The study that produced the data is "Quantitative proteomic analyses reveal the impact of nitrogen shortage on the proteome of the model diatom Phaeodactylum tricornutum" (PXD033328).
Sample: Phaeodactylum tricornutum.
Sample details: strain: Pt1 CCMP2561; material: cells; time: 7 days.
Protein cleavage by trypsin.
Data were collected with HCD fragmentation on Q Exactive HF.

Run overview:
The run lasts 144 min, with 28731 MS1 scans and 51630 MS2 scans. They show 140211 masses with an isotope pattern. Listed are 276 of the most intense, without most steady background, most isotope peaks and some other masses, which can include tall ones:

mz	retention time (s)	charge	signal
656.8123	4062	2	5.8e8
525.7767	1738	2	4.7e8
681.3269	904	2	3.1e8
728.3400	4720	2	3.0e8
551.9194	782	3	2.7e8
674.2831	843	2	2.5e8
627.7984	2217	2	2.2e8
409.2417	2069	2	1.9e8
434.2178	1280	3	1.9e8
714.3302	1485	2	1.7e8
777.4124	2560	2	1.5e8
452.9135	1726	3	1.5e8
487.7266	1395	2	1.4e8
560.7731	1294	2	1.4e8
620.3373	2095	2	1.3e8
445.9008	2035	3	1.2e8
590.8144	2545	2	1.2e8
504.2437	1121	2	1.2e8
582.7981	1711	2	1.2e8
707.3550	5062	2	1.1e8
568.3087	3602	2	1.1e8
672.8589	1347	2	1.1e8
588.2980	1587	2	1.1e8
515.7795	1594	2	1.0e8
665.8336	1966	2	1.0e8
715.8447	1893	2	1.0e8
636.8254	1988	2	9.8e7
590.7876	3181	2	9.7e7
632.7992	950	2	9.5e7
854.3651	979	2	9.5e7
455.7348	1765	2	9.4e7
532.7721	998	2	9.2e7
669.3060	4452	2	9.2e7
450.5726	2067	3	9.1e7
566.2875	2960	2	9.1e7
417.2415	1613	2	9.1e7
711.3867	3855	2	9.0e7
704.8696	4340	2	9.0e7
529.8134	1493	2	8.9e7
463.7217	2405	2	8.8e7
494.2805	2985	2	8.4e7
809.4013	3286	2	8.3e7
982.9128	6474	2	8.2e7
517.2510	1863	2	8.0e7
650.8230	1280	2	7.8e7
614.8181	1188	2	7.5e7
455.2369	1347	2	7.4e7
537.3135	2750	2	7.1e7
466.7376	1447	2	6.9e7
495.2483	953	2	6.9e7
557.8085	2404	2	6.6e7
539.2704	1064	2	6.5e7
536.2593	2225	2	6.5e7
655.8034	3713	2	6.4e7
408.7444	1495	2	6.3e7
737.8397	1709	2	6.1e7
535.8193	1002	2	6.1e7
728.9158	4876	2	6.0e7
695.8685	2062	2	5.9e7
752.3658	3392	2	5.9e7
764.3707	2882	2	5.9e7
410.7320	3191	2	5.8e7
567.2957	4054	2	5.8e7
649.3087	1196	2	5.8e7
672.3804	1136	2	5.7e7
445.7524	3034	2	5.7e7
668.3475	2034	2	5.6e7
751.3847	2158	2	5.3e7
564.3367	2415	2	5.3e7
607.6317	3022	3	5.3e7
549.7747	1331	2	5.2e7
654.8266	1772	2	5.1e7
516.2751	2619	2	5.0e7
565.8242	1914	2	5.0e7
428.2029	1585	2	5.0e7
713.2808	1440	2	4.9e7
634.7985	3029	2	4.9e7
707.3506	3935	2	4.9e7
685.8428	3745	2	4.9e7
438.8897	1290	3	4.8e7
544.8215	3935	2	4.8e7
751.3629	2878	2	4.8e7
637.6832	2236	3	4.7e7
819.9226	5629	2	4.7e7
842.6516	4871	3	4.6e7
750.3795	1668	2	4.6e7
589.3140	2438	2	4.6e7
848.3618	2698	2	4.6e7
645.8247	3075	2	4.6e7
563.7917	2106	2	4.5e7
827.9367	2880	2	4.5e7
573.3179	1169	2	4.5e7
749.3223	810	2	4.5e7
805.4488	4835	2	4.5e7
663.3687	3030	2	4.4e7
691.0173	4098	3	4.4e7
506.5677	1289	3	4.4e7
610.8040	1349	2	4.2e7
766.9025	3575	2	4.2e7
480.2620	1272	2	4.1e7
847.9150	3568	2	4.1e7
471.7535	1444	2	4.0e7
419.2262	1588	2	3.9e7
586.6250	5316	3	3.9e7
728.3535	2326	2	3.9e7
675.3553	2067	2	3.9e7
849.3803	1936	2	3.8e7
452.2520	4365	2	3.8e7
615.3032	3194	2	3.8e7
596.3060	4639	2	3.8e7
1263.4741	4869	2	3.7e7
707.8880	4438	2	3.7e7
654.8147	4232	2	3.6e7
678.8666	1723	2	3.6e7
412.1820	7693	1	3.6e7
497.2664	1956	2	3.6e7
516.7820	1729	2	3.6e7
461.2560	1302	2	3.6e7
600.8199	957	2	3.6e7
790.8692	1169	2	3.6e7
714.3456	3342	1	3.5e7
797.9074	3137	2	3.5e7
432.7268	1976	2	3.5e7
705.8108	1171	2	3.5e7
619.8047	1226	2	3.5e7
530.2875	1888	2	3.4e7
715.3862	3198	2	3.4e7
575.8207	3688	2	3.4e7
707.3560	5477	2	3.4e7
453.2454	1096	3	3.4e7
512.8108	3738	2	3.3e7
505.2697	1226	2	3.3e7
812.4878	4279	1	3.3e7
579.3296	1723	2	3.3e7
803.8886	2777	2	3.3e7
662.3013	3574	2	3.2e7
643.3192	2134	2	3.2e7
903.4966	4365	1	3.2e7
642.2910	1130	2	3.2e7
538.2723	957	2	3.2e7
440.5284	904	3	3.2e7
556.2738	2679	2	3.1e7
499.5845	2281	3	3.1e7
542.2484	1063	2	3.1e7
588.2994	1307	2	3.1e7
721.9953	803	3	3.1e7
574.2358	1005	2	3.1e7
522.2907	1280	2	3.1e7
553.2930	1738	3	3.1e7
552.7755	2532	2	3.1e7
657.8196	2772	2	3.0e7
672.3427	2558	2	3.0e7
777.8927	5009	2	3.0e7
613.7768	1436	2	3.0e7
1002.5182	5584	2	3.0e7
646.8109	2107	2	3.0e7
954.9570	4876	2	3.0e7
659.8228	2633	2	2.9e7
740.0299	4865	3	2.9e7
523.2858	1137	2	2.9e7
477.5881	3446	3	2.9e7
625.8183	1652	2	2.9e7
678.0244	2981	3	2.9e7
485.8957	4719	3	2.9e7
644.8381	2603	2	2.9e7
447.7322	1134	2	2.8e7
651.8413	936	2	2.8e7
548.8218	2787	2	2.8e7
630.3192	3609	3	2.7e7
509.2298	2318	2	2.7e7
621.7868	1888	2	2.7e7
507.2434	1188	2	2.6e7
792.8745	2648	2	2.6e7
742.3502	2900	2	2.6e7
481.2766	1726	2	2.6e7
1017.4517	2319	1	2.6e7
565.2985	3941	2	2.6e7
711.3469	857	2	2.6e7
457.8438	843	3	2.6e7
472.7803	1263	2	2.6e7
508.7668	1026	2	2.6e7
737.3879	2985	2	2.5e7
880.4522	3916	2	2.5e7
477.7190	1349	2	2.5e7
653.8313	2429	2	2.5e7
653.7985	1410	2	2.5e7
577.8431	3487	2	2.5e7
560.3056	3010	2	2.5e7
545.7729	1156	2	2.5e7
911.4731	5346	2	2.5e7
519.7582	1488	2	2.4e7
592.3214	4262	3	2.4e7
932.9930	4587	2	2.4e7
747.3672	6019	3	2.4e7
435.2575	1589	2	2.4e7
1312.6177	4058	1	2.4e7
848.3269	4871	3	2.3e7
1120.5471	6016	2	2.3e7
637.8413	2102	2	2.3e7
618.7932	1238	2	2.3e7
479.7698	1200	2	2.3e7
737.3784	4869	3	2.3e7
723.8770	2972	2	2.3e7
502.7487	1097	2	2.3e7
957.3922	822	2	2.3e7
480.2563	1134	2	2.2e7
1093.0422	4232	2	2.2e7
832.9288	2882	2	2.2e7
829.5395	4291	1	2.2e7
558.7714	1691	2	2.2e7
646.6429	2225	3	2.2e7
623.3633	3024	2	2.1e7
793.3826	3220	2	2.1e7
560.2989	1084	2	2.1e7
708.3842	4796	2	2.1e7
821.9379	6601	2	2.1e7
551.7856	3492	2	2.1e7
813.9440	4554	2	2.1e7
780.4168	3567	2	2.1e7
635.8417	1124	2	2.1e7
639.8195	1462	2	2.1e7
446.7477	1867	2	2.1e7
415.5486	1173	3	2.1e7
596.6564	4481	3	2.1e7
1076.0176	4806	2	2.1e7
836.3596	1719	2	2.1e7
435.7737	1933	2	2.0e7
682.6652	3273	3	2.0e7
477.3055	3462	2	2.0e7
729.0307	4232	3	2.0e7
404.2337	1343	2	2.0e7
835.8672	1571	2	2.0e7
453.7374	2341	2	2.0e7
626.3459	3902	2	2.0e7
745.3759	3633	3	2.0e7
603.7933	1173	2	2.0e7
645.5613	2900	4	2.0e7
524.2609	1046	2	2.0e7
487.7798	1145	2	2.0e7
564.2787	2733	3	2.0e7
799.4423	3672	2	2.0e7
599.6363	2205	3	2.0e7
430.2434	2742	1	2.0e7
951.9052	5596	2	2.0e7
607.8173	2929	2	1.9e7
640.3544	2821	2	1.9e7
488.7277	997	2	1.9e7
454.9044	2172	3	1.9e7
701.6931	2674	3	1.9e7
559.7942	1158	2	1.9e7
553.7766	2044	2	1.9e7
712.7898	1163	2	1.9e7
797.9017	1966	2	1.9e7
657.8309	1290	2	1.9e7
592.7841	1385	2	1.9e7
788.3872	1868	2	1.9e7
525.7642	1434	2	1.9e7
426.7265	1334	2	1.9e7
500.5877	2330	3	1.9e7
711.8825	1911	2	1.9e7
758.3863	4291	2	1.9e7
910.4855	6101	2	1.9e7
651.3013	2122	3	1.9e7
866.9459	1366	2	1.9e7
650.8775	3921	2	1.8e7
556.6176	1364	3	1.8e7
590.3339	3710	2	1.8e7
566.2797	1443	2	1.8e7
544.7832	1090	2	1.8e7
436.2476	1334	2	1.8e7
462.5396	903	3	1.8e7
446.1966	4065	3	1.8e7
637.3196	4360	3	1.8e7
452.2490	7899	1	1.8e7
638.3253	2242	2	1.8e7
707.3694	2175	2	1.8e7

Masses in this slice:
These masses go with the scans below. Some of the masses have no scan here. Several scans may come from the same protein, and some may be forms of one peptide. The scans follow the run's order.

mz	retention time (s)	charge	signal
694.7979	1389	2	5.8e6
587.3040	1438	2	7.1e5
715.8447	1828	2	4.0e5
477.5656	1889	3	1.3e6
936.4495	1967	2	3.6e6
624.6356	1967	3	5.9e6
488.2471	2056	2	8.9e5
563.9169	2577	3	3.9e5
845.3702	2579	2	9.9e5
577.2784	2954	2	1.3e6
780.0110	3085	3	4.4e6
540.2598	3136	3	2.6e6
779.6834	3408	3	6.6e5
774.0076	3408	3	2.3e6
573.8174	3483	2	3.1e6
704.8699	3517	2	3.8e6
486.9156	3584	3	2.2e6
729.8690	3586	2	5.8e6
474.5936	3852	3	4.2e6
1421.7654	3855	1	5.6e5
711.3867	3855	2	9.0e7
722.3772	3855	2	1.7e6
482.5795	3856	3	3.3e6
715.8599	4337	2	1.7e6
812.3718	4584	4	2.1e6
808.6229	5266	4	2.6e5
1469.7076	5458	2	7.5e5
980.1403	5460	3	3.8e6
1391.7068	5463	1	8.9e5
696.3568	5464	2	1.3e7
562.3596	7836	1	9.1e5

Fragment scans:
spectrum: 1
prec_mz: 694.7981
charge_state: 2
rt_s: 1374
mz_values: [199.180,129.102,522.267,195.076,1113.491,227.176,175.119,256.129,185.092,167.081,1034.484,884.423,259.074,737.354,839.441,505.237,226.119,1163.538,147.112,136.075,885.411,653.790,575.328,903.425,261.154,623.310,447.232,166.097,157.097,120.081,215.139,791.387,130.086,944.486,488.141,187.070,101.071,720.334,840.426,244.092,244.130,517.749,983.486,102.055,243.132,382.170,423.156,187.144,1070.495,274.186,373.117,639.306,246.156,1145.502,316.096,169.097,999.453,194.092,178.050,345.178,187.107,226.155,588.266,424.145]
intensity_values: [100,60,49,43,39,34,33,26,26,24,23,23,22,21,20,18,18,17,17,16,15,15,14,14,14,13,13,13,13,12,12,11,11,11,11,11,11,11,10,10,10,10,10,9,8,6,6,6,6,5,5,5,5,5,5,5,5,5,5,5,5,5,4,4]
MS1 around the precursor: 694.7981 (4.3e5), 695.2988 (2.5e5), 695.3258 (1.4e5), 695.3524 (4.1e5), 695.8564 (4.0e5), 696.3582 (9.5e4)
First choice: QM(+15.99)GGDFNTPSYR (0.99)
Explained peaks:
522.267: y4
1113.491: y10
175.119: y1
884.423: y7
259.074: b2-NH3
737.354: y6
505.237: y4-NH3
136.075: immonium Y
623.310: y5
120.081: immonium F
488.141: b5-NH3
101.071: a1
720.334: y6-NH3
373.117: b4-NH3
316.096: b3-NH3
999.453: y8

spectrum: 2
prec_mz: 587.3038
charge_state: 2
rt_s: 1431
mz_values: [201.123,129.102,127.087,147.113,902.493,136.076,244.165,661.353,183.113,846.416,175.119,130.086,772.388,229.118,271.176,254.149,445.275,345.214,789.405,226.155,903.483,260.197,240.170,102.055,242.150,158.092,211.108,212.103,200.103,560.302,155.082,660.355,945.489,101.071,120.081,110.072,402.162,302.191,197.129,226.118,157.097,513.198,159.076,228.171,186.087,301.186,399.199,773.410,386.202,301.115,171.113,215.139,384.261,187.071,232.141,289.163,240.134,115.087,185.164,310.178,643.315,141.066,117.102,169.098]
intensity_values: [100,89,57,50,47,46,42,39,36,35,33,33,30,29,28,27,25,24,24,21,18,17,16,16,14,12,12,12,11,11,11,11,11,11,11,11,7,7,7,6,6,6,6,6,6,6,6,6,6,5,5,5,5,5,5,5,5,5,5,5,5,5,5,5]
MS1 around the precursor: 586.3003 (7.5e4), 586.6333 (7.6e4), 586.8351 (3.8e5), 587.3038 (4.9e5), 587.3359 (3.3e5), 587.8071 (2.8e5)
First choice: EVVGEDSITPK (0.99)
Explained peaks:
201.123: a2
129.102: y1-H2O
147.113: y1
244.165: y2
846.416: y8
130.086: y1-NH3
229.118: b2
345.214: y3
789.405: y7
226.155: y2-H2O
102.055: a1
211.108: b2-H2O
660.355: y6
945.489: y9
310.178: b3-H2O

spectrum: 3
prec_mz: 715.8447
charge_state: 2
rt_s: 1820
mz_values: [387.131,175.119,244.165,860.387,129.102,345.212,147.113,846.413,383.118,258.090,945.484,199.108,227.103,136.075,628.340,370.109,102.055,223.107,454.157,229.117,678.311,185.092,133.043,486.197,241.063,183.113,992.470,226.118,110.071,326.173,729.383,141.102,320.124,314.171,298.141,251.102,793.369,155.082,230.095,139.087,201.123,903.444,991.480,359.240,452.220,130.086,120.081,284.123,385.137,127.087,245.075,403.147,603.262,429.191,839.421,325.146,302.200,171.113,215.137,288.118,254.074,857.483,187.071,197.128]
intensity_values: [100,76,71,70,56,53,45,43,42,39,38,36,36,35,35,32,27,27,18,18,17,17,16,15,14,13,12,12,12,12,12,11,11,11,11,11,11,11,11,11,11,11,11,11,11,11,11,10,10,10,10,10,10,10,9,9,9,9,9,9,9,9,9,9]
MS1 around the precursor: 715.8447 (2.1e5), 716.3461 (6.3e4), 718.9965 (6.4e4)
Against scan 2, the neutral mass is about 257.08 Da heavier. The peaks in common include that scan's y1, y2, y3, y8 and y9. Moved by the same mass: scan 2's b2 to 486.197 (b4 here).
First choice: C(+57.02)PEVVGEDSITPK (0.99)
Explained peaks:
387.131: b3
244.165: y2
129.102: y1-H2O
345.212: y3
147.113: y1
846.413: y8
258.090: b2
945.484: y9
102.055: immonium E
133.043: a1
486.197: b4
230.095: a2
130.086: y1-NH3

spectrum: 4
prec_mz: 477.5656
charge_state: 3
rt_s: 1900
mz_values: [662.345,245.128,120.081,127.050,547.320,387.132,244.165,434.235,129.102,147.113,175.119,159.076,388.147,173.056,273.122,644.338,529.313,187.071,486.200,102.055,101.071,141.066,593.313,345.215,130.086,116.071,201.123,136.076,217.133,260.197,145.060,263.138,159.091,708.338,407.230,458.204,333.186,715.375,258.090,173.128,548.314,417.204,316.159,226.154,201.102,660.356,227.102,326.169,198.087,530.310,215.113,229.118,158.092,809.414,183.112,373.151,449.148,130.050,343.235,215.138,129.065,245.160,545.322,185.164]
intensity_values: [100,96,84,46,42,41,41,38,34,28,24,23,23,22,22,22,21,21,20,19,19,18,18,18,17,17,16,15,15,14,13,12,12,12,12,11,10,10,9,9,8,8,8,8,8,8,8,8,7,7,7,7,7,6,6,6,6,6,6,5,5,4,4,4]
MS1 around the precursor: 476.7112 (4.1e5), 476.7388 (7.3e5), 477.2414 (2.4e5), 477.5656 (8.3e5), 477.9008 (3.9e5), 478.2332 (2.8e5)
Same neutral mass as scan 3, at another charge. Recurring here: scan 3's b2, b3, b4, y1, y2 and y3.
First choice: C(+57.02)PEVVGEDSITPK (0.99)
Explained peaks:
387.132: b3
244.165: y2
129.102: y1-H2O
147.113: y1
486.200: b4
102.055: immonium E
345.215: y3
130.086: y1-NH3
458.204: a4
258.090: b2
226.154: y2-H2O
660.356: y6
545.322: y5

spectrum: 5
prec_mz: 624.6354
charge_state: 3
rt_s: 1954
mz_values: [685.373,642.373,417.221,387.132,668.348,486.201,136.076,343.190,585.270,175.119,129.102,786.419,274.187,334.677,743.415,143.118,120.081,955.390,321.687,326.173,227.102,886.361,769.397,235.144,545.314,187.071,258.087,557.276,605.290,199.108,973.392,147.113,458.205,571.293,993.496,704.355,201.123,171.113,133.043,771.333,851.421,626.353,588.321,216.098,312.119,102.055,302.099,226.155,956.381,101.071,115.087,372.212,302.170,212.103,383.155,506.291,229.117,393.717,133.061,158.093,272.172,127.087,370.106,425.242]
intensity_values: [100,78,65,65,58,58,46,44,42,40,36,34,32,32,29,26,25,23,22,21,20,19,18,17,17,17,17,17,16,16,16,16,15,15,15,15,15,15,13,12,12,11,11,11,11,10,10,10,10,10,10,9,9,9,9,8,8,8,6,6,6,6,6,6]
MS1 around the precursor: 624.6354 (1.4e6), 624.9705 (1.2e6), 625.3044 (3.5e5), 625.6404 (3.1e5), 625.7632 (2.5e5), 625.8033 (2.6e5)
Compared with scan 4, the neutral mass is about 441.21 Da heavier. Recurring here: scan 4's b2, b3 and b4. Moved by the same mass: scan 4's y1 to 588.321 (y5 here), y2 to 685.373 (y6 here), y3 to 786.419 (y7 here).
First choice: C(+57.02)PEVVGEDSITPK(+43.01)GGQR (0.90)
Explained peaks:
685.373: y6
417.221: y4
387.132: b3
668.348: y6-NH3
486.201: b4
343.190: y6 2+
585.270: b5
175.119: y1
786.419: y7
334.677: y6-NH3 2+
955.390: b9-H2O
326.173: PEV internal
227.102: PE internal
886.361: b8
769.397: y7-NH3
187.071: GE internal
258.087: b2
557.276: a5
199.108: TP internal
973.392: b9
458.205: a4
571.293: y5-NH3
201.123: SI internal
171.113: TP-CO internal
133.043: a1
771.333: b7
588.321: y5
102.055: immonium E
302.099: GED internal
101.071: immonium Q
302.170: SIT internal
229.117: EV internal
393.717: y7 2+
158.093: y1-NH3
425.242: PEVV internal

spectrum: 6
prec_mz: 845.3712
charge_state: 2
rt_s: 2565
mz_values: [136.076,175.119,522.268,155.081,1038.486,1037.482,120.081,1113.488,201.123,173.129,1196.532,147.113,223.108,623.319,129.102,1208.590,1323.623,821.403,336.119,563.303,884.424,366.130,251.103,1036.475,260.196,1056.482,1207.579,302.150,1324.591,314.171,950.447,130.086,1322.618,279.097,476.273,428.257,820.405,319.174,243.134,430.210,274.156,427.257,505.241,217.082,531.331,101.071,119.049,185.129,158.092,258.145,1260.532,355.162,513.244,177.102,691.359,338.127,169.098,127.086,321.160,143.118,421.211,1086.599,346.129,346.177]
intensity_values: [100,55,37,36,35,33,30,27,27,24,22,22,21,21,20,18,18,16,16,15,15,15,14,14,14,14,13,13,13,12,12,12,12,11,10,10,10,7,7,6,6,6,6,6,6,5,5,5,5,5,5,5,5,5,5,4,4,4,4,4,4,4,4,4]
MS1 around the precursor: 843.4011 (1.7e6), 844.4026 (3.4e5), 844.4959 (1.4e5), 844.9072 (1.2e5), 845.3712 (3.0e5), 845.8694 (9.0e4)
Relative to scan 1, the neutral mass is about 301.15 Da heavier. Shared peaks include that scan's y1, y4, y5, y7 and y10.
First choice: PGFQM(+15.99)GGDFNTPSYR (0.99)
Explained peaks:
136.076: immonium Y
175.119: y1
522.268: y4
155.081: b2
120.081: immonium F
1113.488: y10
1196.532: y11-CH4SO
223.108: SY-CO internal
623.319: y5
884.424: y7
251.103: SY internal
1056.482: y9
302.150: b3
1324.591: y12-CH4SO
430.210: b4
274.156: a3
505.241: y4-NH3
101.071: immonium Q
158.092: y1-NH3
1260.532: y11
513.244: b5-CH4SO
127.086: a2
321.160: y2-NH3

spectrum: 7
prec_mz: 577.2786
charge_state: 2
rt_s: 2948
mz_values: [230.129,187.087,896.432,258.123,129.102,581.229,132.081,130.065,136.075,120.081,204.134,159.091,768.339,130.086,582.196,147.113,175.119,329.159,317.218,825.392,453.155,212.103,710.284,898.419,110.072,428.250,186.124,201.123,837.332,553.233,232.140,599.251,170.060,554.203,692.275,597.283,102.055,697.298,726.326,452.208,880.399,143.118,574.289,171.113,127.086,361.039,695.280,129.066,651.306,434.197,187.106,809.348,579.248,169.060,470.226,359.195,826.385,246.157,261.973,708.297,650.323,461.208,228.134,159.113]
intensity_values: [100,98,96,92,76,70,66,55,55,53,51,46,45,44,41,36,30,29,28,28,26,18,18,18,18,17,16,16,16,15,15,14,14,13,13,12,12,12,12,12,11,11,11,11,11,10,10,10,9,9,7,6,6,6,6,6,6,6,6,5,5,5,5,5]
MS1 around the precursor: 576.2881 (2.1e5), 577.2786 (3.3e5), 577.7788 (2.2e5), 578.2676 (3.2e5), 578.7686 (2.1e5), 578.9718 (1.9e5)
First choice: AWAVEEEIGK plus a sodium ion in place of a proton (+21.982 Da), site not determined (0.90)
Explained peaks:
230.129: a2
896.432: y8
258.123: b2
129.102: y1-H2O
204.134: y2
159.091: immonium W
130.086: y1-NH3
147.113: y1
329.159: b3
317.218: y3
825.392: y7
428.250: y4-H2O
186.124: y2-H2O
837.332: b7
102.055: immonium E
726.326: y6
187.106: y2-NH3
809.348: a7
579.248: b5
708.297: b6

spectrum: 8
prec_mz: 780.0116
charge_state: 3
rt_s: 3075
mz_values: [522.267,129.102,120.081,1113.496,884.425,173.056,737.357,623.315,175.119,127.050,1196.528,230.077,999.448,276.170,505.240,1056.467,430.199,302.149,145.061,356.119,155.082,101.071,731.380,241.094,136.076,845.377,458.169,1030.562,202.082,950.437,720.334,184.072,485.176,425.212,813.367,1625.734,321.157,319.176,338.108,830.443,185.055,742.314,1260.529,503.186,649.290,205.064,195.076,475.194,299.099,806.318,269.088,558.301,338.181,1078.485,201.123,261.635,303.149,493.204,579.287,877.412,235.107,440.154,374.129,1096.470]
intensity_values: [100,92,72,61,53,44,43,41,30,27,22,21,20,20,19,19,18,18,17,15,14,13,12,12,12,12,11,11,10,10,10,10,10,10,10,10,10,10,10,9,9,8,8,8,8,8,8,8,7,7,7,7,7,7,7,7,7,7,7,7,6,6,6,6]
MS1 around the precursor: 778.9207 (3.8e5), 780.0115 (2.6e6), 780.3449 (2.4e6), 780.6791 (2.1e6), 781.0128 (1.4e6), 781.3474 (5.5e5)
Compared with scan 6, this peptide measures about 648.29 Da heavier. Recurring here: scan 6's y1, y4, y5, y7, y9, y10 and y11. Shifted by that mass: that scan's b3 to 950.437 (b10 here), b4 to 1078.485 (b11 here).
First choice: GN(+0.98)GGSFKPGFQM(+15.99)GGDFNTPSYR (0.95)
Explained peaks:
522.267: y4
120.081: immonium F
1113.496: y10
884.425: y7
173.056: b2
737.357: y6
623.315: y5
175.119: y1
1196.528: y11-CH4SO
230.077: b3
999.448: y8
276.170: FK internal
505.240: y4-NH3
1056.467: y9
302.149: PGF internal
145.061: a2
356.119: b5-H2O
155.082: PG internal
101.071: immonium Q
136.076: immonium Y
845.377: y15 2+
202.082: a3
950.437: b10
720.334: y6-NH3
425.212: y3
813.367: y15-CH4SO 2+
1625.734: y15-CH4SO
321.157: y2-NH3
1260.529: y11
503.186: b6-H2O
649.290: b7
205.064: M(+15.99)G internal
269.088: b4-H2O
338.181: y2
1078.485: b11
261.635: y4 2+
235.107: SF internal
374.129: b5
1096.470: y10-NH3

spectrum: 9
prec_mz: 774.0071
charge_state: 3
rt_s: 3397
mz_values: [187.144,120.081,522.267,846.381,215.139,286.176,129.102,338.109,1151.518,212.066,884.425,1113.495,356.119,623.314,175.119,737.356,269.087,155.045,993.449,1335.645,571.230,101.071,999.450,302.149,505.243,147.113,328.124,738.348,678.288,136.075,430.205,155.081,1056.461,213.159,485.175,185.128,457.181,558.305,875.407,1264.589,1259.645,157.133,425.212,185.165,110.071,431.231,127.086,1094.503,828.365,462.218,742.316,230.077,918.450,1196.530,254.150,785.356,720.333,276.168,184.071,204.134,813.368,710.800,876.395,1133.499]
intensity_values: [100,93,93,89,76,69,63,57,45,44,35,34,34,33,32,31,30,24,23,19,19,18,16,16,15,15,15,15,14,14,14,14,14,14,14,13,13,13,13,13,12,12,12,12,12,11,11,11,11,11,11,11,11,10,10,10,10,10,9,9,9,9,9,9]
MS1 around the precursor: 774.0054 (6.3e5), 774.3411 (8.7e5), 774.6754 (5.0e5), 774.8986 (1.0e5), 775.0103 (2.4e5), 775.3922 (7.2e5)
Relative to scan 8, the neutral mass is about 18.01 Da lighter. Recurring here: scan 8's y1, y3, y4, y5, y6, y7, y8 and y10. Shifted by that mass: scan 8's b2 to 155.045, b3 to 212.066, b5 to 356.119.
First choice: GN(-17.03)GGSFKPGFQM(+15.99)GGDFNTPSYR (0.70)
Explained peaks:
120.081: immonium F
522.267: y4
338.109: b5-H2O
212.066: b3
884.425: y7
1113.495: y10
356.119: b5
623.314: y5
175.119: y1
737.356: y6
269.087: b4
155.045: b2
101.071: immonium Q
999.450: y8
302.149: PGF internal
505.243: y4-NH3
328.124: a5
136.075: immonium Y
430.205: PGFQ internal
155.081: PG internal
485.175: b6-H2O
425.212: y3
127.086: PG-CO internal
230.077: GGD internal
1196.530: y11-CH4SO
785.356: b9
720.333: y6-NH3
276.168: FK internal
184.071: a3

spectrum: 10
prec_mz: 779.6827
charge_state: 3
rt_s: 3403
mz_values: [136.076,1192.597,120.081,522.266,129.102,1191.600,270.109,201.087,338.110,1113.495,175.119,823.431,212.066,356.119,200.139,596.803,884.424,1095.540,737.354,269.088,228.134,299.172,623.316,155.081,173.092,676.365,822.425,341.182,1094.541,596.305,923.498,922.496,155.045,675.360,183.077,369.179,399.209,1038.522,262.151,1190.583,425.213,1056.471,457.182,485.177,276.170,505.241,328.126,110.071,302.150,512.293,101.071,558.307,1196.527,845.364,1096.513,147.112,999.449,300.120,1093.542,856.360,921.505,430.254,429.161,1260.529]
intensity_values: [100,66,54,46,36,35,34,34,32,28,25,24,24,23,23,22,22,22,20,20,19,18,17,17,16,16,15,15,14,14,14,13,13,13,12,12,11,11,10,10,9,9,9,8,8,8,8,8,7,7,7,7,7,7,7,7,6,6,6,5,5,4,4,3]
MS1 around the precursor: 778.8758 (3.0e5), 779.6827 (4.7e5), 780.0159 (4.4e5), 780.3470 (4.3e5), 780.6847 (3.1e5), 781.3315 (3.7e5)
Against scan 8, the neutral mass is about 0.99 Da lighter. Recurring here: that scan's y5, y6, y7, y8, y9, y10, y11 and y15 2+.
First choice: GNGGSFKPGFQM(+15.99)GGDFNTPSYR (0.99)
Explained peaks:
136.076: immonium Y
120.081: immonium F
522.266: y4
1113.495: y10
175.119: y1
212.066: b3-NH3
356.119: b5-NH3
884.424: y7
737.354: y6
269.088: b4-NH3
623.316: y5
155.045: b2-NH3
369.179: y6 2+
425.213: y3
1056.471: y9
505.241: y4-NH3
302.150: PGF internal
101.071: immonium Q
1196.527: y11-CH4SO
845.364: y15 2+
999.449: y8
1260.529: y11

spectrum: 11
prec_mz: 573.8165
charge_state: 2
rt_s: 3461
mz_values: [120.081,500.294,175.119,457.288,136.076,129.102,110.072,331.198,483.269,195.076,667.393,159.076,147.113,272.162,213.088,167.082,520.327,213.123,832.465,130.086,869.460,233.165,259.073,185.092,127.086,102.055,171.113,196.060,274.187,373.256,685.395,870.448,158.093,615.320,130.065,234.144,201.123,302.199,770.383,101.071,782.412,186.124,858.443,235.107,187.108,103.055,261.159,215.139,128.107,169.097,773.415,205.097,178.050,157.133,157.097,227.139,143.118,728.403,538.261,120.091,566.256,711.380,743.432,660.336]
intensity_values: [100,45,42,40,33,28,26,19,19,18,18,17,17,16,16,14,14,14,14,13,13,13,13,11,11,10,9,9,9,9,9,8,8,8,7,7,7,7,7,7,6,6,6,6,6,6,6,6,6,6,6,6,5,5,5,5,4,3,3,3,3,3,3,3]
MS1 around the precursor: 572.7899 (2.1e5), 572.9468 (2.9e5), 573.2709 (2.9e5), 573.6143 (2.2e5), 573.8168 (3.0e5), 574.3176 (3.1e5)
First choice: TGLFLDPK(+43.01)GR (0.85)
Explained peaks:
120.081: immonium F
500.294: y4
175.119: y1
483.269: y4-NH3
159.076: b2
272.162: b3
158.093: y1-NH3
615.320: y5
858.443: y7-NH3
728.403: y6
711.380: y6-NH3

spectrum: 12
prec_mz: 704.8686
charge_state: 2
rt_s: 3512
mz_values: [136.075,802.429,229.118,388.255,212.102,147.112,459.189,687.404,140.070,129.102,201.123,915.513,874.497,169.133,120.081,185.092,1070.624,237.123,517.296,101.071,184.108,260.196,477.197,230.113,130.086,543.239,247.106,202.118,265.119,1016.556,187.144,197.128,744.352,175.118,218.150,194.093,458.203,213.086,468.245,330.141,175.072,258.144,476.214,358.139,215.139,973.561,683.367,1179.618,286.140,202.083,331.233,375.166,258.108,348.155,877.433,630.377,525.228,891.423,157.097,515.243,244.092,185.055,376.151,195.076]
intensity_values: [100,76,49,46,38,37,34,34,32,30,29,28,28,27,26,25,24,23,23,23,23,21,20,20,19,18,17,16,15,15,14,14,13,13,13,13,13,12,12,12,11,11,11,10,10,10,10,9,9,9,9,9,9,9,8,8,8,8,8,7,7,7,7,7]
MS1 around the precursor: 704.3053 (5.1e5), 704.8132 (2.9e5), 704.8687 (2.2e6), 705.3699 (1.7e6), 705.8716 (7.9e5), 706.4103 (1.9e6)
First choice: QTYTLDGIEGALK (0.99)
Explained peaks:
136.075: immonium Y
802.429: y8
229.118: LD internal
388.255: y4
212.102: b2-H2O
147.112: y1
687.404: y7
129.102: y1-H2O
201.123: LD-CO internal
915.513: y9
237.123: TY-CO internal
517.296: y5
101.071: a1
260.196: y2
477.197: b4-NH3
230.113: b2
130.086: y1-NH3
247.106: TY-H2O internal
202.118: a2
265.119: TY internal
1016.556: y10
187.144: TL-CO internal
197.128: TL-H2O internal
213.086: b2-NH3
476.214: b4-H2O
215.139: TL internal
1179.618: y11
286.140: LDG internal
331.233: y3
375.166: b3-H2O
258.108: EGA internal
630.377: y6
376.151: b3-NH3

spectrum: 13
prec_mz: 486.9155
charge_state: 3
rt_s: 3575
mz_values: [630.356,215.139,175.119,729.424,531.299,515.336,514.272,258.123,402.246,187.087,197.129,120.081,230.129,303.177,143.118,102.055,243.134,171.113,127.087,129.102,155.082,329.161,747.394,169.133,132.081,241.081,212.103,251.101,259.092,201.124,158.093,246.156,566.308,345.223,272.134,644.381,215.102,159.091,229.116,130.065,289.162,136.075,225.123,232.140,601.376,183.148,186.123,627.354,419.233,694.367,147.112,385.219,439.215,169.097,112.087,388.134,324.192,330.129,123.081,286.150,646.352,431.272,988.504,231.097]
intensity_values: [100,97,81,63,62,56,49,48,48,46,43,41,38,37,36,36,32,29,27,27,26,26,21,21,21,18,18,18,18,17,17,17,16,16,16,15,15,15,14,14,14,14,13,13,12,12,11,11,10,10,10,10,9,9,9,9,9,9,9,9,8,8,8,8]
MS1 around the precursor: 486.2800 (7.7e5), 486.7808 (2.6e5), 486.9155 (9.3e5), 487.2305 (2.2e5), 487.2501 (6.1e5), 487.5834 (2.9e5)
First choice: AWAVEEEIGK(+43.01)AGR (0.90)
Explained peaks:
175.119: y1
531.299: y5
514.272: y5-NH3
258.123: b2
230.129: a2
303.177: y3
102.055: immonium E
329.161: b3
158.093: y1-NH3
644.381: y6
159.091: immonium W
232.140: y2
627.354: y6-NH3
112.087: immonium R-NH3
388.134: EEE internal
286.150: y3-NH3

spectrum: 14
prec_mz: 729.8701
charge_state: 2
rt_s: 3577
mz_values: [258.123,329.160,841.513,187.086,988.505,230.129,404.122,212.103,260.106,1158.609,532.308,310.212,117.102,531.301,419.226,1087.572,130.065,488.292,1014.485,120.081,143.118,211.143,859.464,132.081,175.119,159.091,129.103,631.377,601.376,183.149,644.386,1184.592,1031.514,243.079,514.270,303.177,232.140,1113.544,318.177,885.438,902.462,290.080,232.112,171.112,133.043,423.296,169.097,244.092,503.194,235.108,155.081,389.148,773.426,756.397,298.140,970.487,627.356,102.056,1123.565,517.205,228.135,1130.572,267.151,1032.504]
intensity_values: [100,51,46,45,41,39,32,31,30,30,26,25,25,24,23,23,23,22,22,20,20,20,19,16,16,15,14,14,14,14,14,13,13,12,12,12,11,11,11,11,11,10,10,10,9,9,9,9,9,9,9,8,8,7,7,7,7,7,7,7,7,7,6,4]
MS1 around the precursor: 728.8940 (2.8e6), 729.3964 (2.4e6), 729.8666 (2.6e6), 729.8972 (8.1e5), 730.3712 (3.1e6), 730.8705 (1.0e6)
Same neutral mass as scan 13, at another charge and at about the same time. Shared peaks include scan 13's b2, b3, y1, y2, y3, y5 and y6.
First choice: AWAVEEEIGK(+43.01)AGR (0.85)
Explained peaks:
258.123: b2
329.160: b3
230.129: a2
531.301: y5
1014.485: y9-NH3
175.119: y1
159.091: immonium W
644.386: y6
1184.592: y11-NH3
1031.514: y9
514.270: y5-NH3
303.177: y3
232.140: y2
1113.544: y10-NH3
885.438: y8-NH3
902.462: y8
773.426: y7
756.397: y7-NH3
627.356: y6-NH3
102.056: immonium E
1130.572: y10

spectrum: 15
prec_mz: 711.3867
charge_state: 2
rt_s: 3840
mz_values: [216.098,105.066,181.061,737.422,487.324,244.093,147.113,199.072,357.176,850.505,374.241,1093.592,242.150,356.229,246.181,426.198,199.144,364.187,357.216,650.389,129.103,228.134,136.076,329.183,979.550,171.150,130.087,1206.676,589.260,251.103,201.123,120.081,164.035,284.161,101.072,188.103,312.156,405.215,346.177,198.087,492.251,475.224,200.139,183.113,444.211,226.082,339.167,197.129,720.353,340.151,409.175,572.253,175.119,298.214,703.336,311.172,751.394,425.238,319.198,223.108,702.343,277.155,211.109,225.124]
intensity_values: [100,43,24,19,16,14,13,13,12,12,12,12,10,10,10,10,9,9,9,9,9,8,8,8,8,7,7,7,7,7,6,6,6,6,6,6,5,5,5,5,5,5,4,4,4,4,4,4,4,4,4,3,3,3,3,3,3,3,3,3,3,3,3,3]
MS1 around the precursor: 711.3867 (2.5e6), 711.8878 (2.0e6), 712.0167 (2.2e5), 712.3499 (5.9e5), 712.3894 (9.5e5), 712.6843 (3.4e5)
First choice: SQINELSYLQVK (0.99)
Explained peaks:
216.098: b2
737.422: y6
487.324: y4
244.093: NE internal
147.113: y1
199.072: b2-NH3
357.176: INE internal
850.505: y7
374.241: y3
1093.592: y9
242.150: QI internal
356.229: y3-H2O
246.181: y2
426.198: b4-NH3
364.187: LSY internal
357.216: y3-NH3
650.389: y5
129.103: y1-H2O
228.134: IN internal
136.076: immonium Y
329.183: b3
979.550: y8
130.087: y1-NH3
1206.676: y10
251.103: SY internal
201.123: LS internal
101.072: immonium Q
188.103: a2
312.156: b3-NH3
405.215: YLQ internal
346.177: LSY-H2O internal
198.087: b2-H2O
200.139: IN-CO internal
183.113: LS-H2O internal
444.211: NELS internal
226.082: NE-H2O internal
339.167: INE-H2O internal
311.172: b3-H2O
223.108: SY-CO internal
277.155: YL internal

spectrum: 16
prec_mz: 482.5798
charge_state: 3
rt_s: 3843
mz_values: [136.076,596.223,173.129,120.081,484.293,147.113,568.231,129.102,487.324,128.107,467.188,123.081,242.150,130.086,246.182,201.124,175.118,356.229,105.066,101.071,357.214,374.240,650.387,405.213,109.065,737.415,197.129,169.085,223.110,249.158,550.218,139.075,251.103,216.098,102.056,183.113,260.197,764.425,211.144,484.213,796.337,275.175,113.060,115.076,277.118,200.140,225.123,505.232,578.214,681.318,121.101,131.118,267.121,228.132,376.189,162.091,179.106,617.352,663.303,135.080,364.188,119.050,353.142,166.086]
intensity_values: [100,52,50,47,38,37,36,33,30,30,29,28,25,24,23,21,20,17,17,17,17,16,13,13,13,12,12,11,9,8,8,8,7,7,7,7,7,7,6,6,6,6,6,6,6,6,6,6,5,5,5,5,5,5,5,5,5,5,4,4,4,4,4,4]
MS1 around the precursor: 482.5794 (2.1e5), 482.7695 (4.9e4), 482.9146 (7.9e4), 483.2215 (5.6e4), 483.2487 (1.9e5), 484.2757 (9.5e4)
First choice: no reliable match

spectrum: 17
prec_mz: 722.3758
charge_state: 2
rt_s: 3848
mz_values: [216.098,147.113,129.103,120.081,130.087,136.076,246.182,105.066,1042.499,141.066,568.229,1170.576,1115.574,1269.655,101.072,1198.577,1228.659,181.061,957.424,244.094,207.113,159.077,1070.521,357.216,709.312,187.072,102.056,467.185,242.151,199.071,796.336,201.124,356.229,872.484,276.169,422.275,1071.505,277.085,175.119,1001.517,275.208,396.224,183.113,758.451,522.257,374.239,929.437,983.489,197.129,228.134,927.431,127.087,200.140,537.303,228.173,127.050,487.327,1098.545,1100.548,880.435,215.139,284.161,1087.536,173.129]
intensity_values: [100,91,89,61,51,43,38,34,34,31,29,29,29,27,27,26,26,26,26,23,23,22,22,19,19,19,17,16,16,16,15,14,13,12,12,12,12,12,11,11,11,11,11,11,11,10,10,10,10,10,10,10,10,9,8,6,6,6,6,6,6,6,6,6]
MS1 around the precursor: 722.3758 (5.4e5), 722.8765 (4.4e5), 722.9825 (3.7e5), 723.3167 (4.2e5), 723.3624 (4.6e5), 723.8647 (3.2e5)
Compared with scan 15, this peptide measures about 21.98 Da heavier. Shared peaks include that scan's b2, y1, y2, y3 and y4. Moved by the same mass: that scan's y8 to 1001.517, y9 to 1115.574, y10 to 1228.659.
First choice: SQINELSYLQVK with a sodium ion in place of a proton (+21.982 Da); the site is not settled (0.90)
Explained peaks:
216.098: b2
147.113: y1
129.103: y1-H2O
130.087: y1-NH3
136.076: immonium Y
246.182: y2
1170.576: a10
1115.574: y9
101.072: immonium Q
1198.577: b10
1228.659: y10
957.424: b8
1070.521: b9
357.216: y3-NH3
199.071: b2-NH3
356.229: y3-H2O
1001.517: y8
374.239: y3
929.437: a8
228.173: y2-H2O
487.327: y4
1098.545: y9-NH3

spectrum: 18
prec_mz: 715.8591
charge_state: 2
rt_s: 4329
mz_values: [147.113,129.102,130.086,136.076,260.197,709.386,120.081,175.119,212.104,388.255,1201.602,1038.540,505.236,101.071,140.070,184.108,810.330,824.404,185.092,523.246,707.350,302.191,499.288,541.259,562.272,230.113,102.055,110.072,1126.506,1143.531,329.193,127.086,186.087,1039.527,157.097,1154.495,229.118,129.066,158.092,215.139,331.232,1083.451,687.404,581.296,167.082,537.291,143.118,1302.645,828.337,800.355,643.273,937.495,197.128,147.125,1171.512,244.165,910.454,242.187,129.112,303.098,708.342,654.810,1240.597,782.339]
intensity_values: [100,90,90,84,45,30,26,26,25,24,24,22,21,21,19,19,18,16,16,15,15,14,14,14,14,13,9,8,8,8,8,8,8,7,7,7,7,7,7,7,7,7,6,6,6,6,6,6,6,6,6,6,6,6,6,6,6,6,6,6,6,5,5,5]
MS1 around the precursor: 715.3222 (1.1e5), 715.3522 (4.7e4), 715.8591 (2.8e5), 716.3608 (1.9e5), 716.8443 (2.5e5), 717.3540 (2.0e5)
Compared with scan 12, the neutral mass is about 21.98 Da heavier. Recurring here: that scan's b2, y1, y2, y3, y4 and y7. Shifted by that mass: that scan's y8 to 824.404, y9 to 937.495, y10 to 1038.540, y11 to 1201.602.
First choice: QTYTLDGIEGALK and a sodium ion in place of a proton (+21.982 Da), position not fixed by the fragments (0.90)
Explained peaks:
147.113: y1
129.102: y1-H2O
130.086: y1-NH3
136.076: immonium Y
260.197: y2
212.104: b2-H2O
388.255: y4
1201.602: y11
1038.540: y10
101.071: a1
824.404: y8
707.350: precursor-NH3 2+
499.288: y5-H2O
230.113: b2
102.055: immonium E
1143.531: a11
1154.495: b11-NH3
129.066: GA internal
215.139: TL internal
331.232: y3
1083.451: b10-NH3
687.404: y7
1302.645: y12
937.495: y9
197.128: TL-H2O internal
1171.512: b11
242.187: y2-H2O

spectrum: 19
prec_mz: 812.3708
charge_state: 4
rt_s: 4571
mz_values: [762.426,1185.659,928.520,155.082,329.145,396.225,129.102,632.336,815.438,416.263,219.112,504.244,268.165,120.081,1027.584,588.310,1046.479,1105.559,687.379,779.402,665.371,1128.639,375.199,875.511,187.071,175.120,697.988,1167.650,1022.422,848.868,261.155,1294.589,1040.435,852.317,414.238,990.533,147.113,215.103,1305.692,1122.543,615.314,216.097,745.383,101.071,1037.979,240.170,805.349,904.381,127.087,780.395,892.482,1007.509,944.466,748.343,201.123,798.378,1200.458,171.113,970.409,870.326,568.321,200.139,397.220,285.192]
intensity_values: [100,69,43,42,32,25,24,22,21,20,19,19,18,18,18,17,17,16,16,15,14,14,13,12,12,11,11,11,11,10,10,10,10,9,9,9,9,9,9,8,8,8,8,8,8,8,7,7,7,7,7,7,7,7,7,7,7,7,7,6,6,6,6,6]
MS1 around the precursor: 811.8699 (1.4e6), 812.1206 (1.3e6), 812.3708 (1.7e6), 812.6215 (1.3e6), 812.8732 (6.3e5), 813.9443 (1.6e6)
First choice: GGTTGYDM(+15.99)AVALPGLQSGEEGDDDLFKENNK at M+2 (0.99)
Explained peaks:
396.225: PGLQ internal
129.102: y1-H2O
632.336: y5
504.244: y4
268.165: LPG internal
120.081: immonium F
1046.479: y19 2+
779.402: y6
375.199: y3
697.988: y19 3+
1022.422: b11-H2O
848.868: y15 2+
261.155: y2
1294.589: y11
1040.435: b11
852.317: b9-H2O
147.113: y1
1122.543: y9
615.314: y5-NH3
216.097: b3
101.071: immonium Q
1037.979: y19-NH3 2+
805.349: y14 2+
904.381: y16-NH3 2+
892.482: y7
1007.509: y8
870.326: b9

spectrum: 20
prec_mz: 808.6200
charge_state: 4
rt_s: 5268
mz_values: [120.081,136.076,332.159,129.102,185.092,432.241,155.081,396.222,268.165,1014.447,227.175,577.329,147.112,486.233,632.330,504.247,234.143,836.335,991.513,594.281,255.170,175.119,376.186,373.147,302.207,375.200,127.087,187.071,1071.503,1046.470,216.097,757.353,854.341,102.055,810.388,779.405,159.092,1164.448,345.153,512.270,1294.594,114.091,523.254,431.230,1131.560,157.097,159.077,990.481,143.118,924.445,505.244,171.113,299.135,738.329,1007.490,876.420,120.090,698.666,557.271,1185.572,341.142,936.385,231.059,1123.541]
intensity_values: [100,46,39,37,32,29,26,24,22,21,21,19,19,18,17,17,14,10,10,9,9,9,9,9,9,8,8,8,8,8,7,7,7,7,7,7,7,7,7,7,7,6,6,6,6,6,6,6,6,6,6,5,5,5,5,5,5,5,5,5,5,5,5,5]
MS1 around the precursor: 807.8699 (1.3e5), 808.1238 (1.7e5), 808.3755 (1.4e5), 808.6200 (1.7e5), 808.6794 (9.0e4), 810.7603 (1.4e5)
First choice: GGTTGYDMAVALPGLQSGEEGDDDLFKENNK at M+3 (0.85)
Explained peaks:
120.081: immonium F
136.076: immonium Y
129.102: y1-H2O
396.222: PGLQ internal
268.165: LPG internal
147.112: y1
486.233: y4-H2O
632.330: y5
504.247: y4
836.335: b9-H2O
376.186: DLF internal
375.200: y3
1046.470: y19 2+
216.097: b3
854.341: b9
102.055: immonium E
779.405: y6
1294.594: y11
990.481: y8-NH3
299.135: b4-H2O

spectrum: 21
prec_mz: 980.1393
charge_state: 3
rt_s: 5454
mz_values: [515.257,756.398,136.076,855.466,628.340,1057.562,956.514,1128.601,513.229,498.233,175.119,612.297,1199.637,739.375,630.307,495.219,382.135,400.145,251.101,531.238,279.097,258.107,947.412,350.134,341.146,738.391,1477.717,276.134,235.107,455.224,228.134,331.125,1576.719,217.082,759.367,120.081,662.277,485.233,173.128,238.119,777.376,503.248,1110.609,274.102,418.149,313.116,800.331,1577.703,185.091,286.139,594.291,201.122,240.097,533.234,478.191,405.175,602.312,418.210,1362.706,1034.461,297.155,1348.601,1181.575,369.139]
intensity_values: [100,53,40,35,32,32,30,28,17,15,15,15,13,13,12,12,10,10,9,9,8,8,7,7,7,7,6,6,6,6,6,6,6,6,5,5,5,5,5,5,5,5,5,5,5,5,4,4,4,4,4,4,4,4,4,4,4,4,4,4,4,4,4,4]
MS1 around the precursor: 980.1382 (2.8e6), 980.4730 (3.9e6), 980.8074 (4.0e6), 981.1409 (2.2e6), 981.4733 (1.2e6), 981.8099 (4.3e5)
First choice: SEGGSIVFQEQEGIDYAATTVQLPGGER (0.99)
Explained peaks:
515.257: y5
756.398: y7
136.076: immonium Y
855.466: y8
628.340: y6
1057.562: y10
956.514: y9
1128.601: y11
513.229: b6-H2O
498.233: y5-NH3
175.119: y1
612.297: b7-H2O
1199.637: y12
630.307: b7
400.145: b5-H2O
251.101: DY-CO internal
531.238: b6
279.097: DY internal
258.107: QE internal
350.134: DYA internal
341.146: PGGE internal
738.391: y7-H2O
1477.717: y14
276.134: FQ internal
235.107: YA internal
228.134: VQ internal
331.125: b4
1576.719: b15
217.082: b2
759.367: b8-H2O
120.081: immonium F
173.128: SI-CO internal
777.376: b8
503.248: a6
274.102: b3
313.116: b4-H2O
286.139: GID internal
201.122: SI internal
240.097: QE-H2O internal
533.234: FQEQ internal
405.175: FQE internal
602.312: a7
1362.706: y13
1348.601: b13

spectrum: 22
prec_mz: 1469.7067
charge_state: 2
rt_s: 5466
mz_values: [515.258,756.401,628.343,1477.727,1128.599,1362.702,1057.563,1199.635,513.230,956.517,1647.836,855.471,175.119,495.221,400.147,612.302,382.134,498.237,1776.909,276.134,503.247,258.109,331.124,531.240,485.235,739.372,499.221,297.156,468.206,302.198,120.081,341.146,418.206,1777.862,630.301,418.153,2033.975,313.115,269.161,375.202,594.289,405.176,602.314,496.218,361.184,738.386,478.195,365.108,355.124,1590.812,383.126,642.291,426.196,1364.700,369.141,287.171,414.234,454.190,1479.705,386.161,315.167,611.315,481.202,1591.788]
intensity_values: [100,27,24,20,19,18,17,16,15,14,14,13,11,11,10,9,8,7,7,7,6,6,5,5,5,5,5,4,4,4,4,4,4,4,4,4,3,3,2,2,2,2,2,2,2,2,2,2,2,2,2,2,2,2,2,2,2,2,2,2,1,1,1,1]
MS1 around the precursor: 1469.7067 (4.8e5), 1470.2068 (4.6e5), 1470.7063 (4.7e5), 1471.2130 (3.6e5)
Same neutral mass as scan 21, at another charge and at about the same time. Shared peaks include that scan's y7, y8, y9, y10, y11, y12, y13 and y14.
First choice: SEGGSIVFQEQEGIDYAATTVQLPGGER (0.99)
Explained peaks:
515.258: y5
756.401: y7
628.343: y6
1477.727: y14
1128.599: y11
1362.702: y13
1057.563: y10
1199.635: y12
513.230: b6-H2O
956.517: y9
1647.836: y16
855.471: y8
175.119: y1
400.147: b5-H2O
612.302: b7-H2O
276.134: FQ internal
503.247: a6
258.109: QE internal
331.124: b4
531.240: b6
739.372: y14 2+
120.081: immonium F
341.146: PGGE internal
418.206: y4
418.153: b5
2033.975: y19
313.115: b4-H2O
375.202: VFQ internal
405.176: FQE internal
361.184: y3
738.386: y7-H2O
1590.812: y15
315.167: GGSI internal
611.315: y6-NH3

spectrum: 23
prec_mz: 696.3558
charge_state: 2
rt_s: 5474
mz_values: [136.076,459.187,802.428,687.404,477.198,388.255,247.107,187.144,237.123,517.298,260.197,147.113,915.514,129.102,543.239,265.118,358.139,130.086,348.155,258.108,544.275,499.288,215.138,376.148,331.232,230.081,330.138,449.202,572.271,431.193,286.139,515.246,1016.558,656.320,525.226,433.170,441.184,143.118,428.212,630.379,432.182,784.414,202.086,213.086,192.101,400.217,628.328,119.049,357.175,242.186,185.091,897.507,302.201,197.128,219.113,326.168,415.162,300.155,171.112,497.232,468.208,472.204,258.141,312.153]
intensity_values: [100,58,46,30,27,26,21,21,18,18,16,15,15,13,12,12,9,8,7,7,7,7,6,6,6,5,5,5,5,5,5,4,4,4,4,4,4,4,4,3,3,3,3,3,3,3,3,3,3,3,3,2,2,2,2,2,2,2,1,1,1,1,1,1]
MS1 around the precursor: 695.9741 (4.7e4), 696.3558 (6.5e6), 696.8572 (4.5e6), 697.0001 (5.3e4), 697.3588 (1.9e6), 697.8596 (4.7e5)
Compared with scan 12, the neutral mass is about 17.03 Da lighter. The peaks in common include that scan's y3, y4, y5, y6, y7, y8, y9 and y10. Shifted by that mass: scan 12's b2 to 213.086.
First choice: (-17.03)-QTYTLDGIEGALK (0.99)
Explained peaks:
136.076: immonium Y
459.187: b4-H2O
802.428: y8
687.404: y7
477.198: b4
388.255: y4
247.107: TY-H2O internal
187.144: TL-CO internal
237.123: TY-CO internal
517.298: y5
260.197: y2
147.113: y1
915.514: y9
129.102: y1-H2O
265.118: TY internal
358.139: b3-H2O
130.086: y1-NH3
348.155: a3
258.108: EGA internal
499.288: y5-H2O
215.138: TL internal
376.148: b3
331.232: y3
449.202: a4
572.271: b5-H2O
286.139: LDG internal
1016.558: y10
143.118: GI-CO internal
630.379: y6
784.414: y8-H2O
213.086: b2
357.175: GIEG internal
242.186: y2-H2O
185.091: a2
897.507: y9-H2O
197.128: TL-H2O internal
300.155: GIE internal
171.112: GI internal

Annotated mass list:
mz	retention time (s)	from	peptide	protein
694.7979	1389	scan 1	QM(+15.99)GGDFNTPSYR	PsbO
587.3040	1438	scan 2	EVVGEDSITPK	PsbO
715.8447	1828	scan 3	C(+57.02)PEVVGEDSITPK	PsbO
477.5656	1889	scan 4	C(+57.02)PEVVGEDSITPK	PsbO
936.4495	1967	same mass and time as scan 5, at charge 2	C(+57.02)PEVVGEDSITPK(+43.01)GGQR	PsbO
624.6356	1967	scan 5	C(+57.02)PEVVGEDSITPK(+43.01)GGQR	PsbO
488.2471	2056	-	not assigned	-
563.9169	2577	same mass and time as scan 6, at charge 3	PGFQM(+15.99)GGDFNTPSYR	PsbO
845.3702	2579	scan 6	PGFQM(+15.99)GGDFNTPSYR	PsbO
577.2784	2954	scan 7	AWAVEEEIGK with a sodium ion in place of a proton (+21.982 Da); the site is not settled	PsbO
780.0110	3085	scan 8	GN(+0.98)GGSFKPGFQM(+15.99)GGDFNTPSYR	PsbO
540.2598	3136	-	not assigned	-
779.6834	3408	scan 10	GNGGSFKPGFQM(+15.99)GGDFNTPSYR	PsbO
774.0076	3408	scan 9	GN(-17.03)GGSFKPGFQM(+15.99)GGDFNTPSYR (uncertain)	PsbO, if the peptide is right
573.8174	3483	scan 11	TGLFLDPK(+43.01)GR	PsbO
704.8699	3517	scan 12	QTYTLDGIEGALK	PsbO
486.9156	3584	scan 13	AWAVEEEIGK(+43.01)AGR	PsbO
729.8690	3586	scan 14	AWAVEEEIGK(+43.01)AGR	PsbO
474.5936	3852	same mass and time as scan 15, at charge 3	SQINELSYLQVK	PsbO
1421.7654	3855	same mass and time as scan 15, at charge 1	SQINELSYLQVK	PsbO
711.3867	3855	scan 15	SQINELSYLQVK	PsbO
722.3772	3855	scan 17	SQINELSYLQVK, carrying a sodium ion in place of a proton (+21.982 Da) at an undetermined site	PsbO
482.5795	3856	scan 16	not assigned	-
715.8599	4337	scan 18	QTYTLDGIEGALK plus a sodium ion in place of a proton (+21.982 Da), site not determined	PsbO
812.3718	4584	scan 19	GGTTGYDM(+15.99)AVALPGLQSGEEGDDDLFKENNK at M+2	PsbO
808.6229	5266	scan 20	GGTTGYDMAVALPGLQSGEEGDDDLFKENNK at M+3	PsbO
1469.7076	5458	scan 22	SEGGSIVFQEQEGIDYAATTVQLPGGER	PsbO
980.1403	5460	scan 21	SEGGSIVFQEQEGIDYAATTVQLPGGER	PsbO
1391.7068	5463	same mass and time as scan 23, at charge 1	(-17.03)-QTYTLDGIEGALK	PsbO
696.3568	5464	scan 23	(-17.03)-QTYTLDGIEGALK	PsbO
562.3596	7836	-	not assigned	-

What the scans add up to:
- Scans 1, 2, 3, 4, 5, 6, 7, 8, 10, 11, 12, 13, 14, 15, 17, 18, 19, 20, 21, 22 and 23: 13 peptides of Oxygen-evolving enhancer protein 1 (PsbO, Q84XB9). These scans cover residues 65-76, 84-100, 110-122, 136-176 and 190-252 of its 308 residues. Scan 9 may belong here too.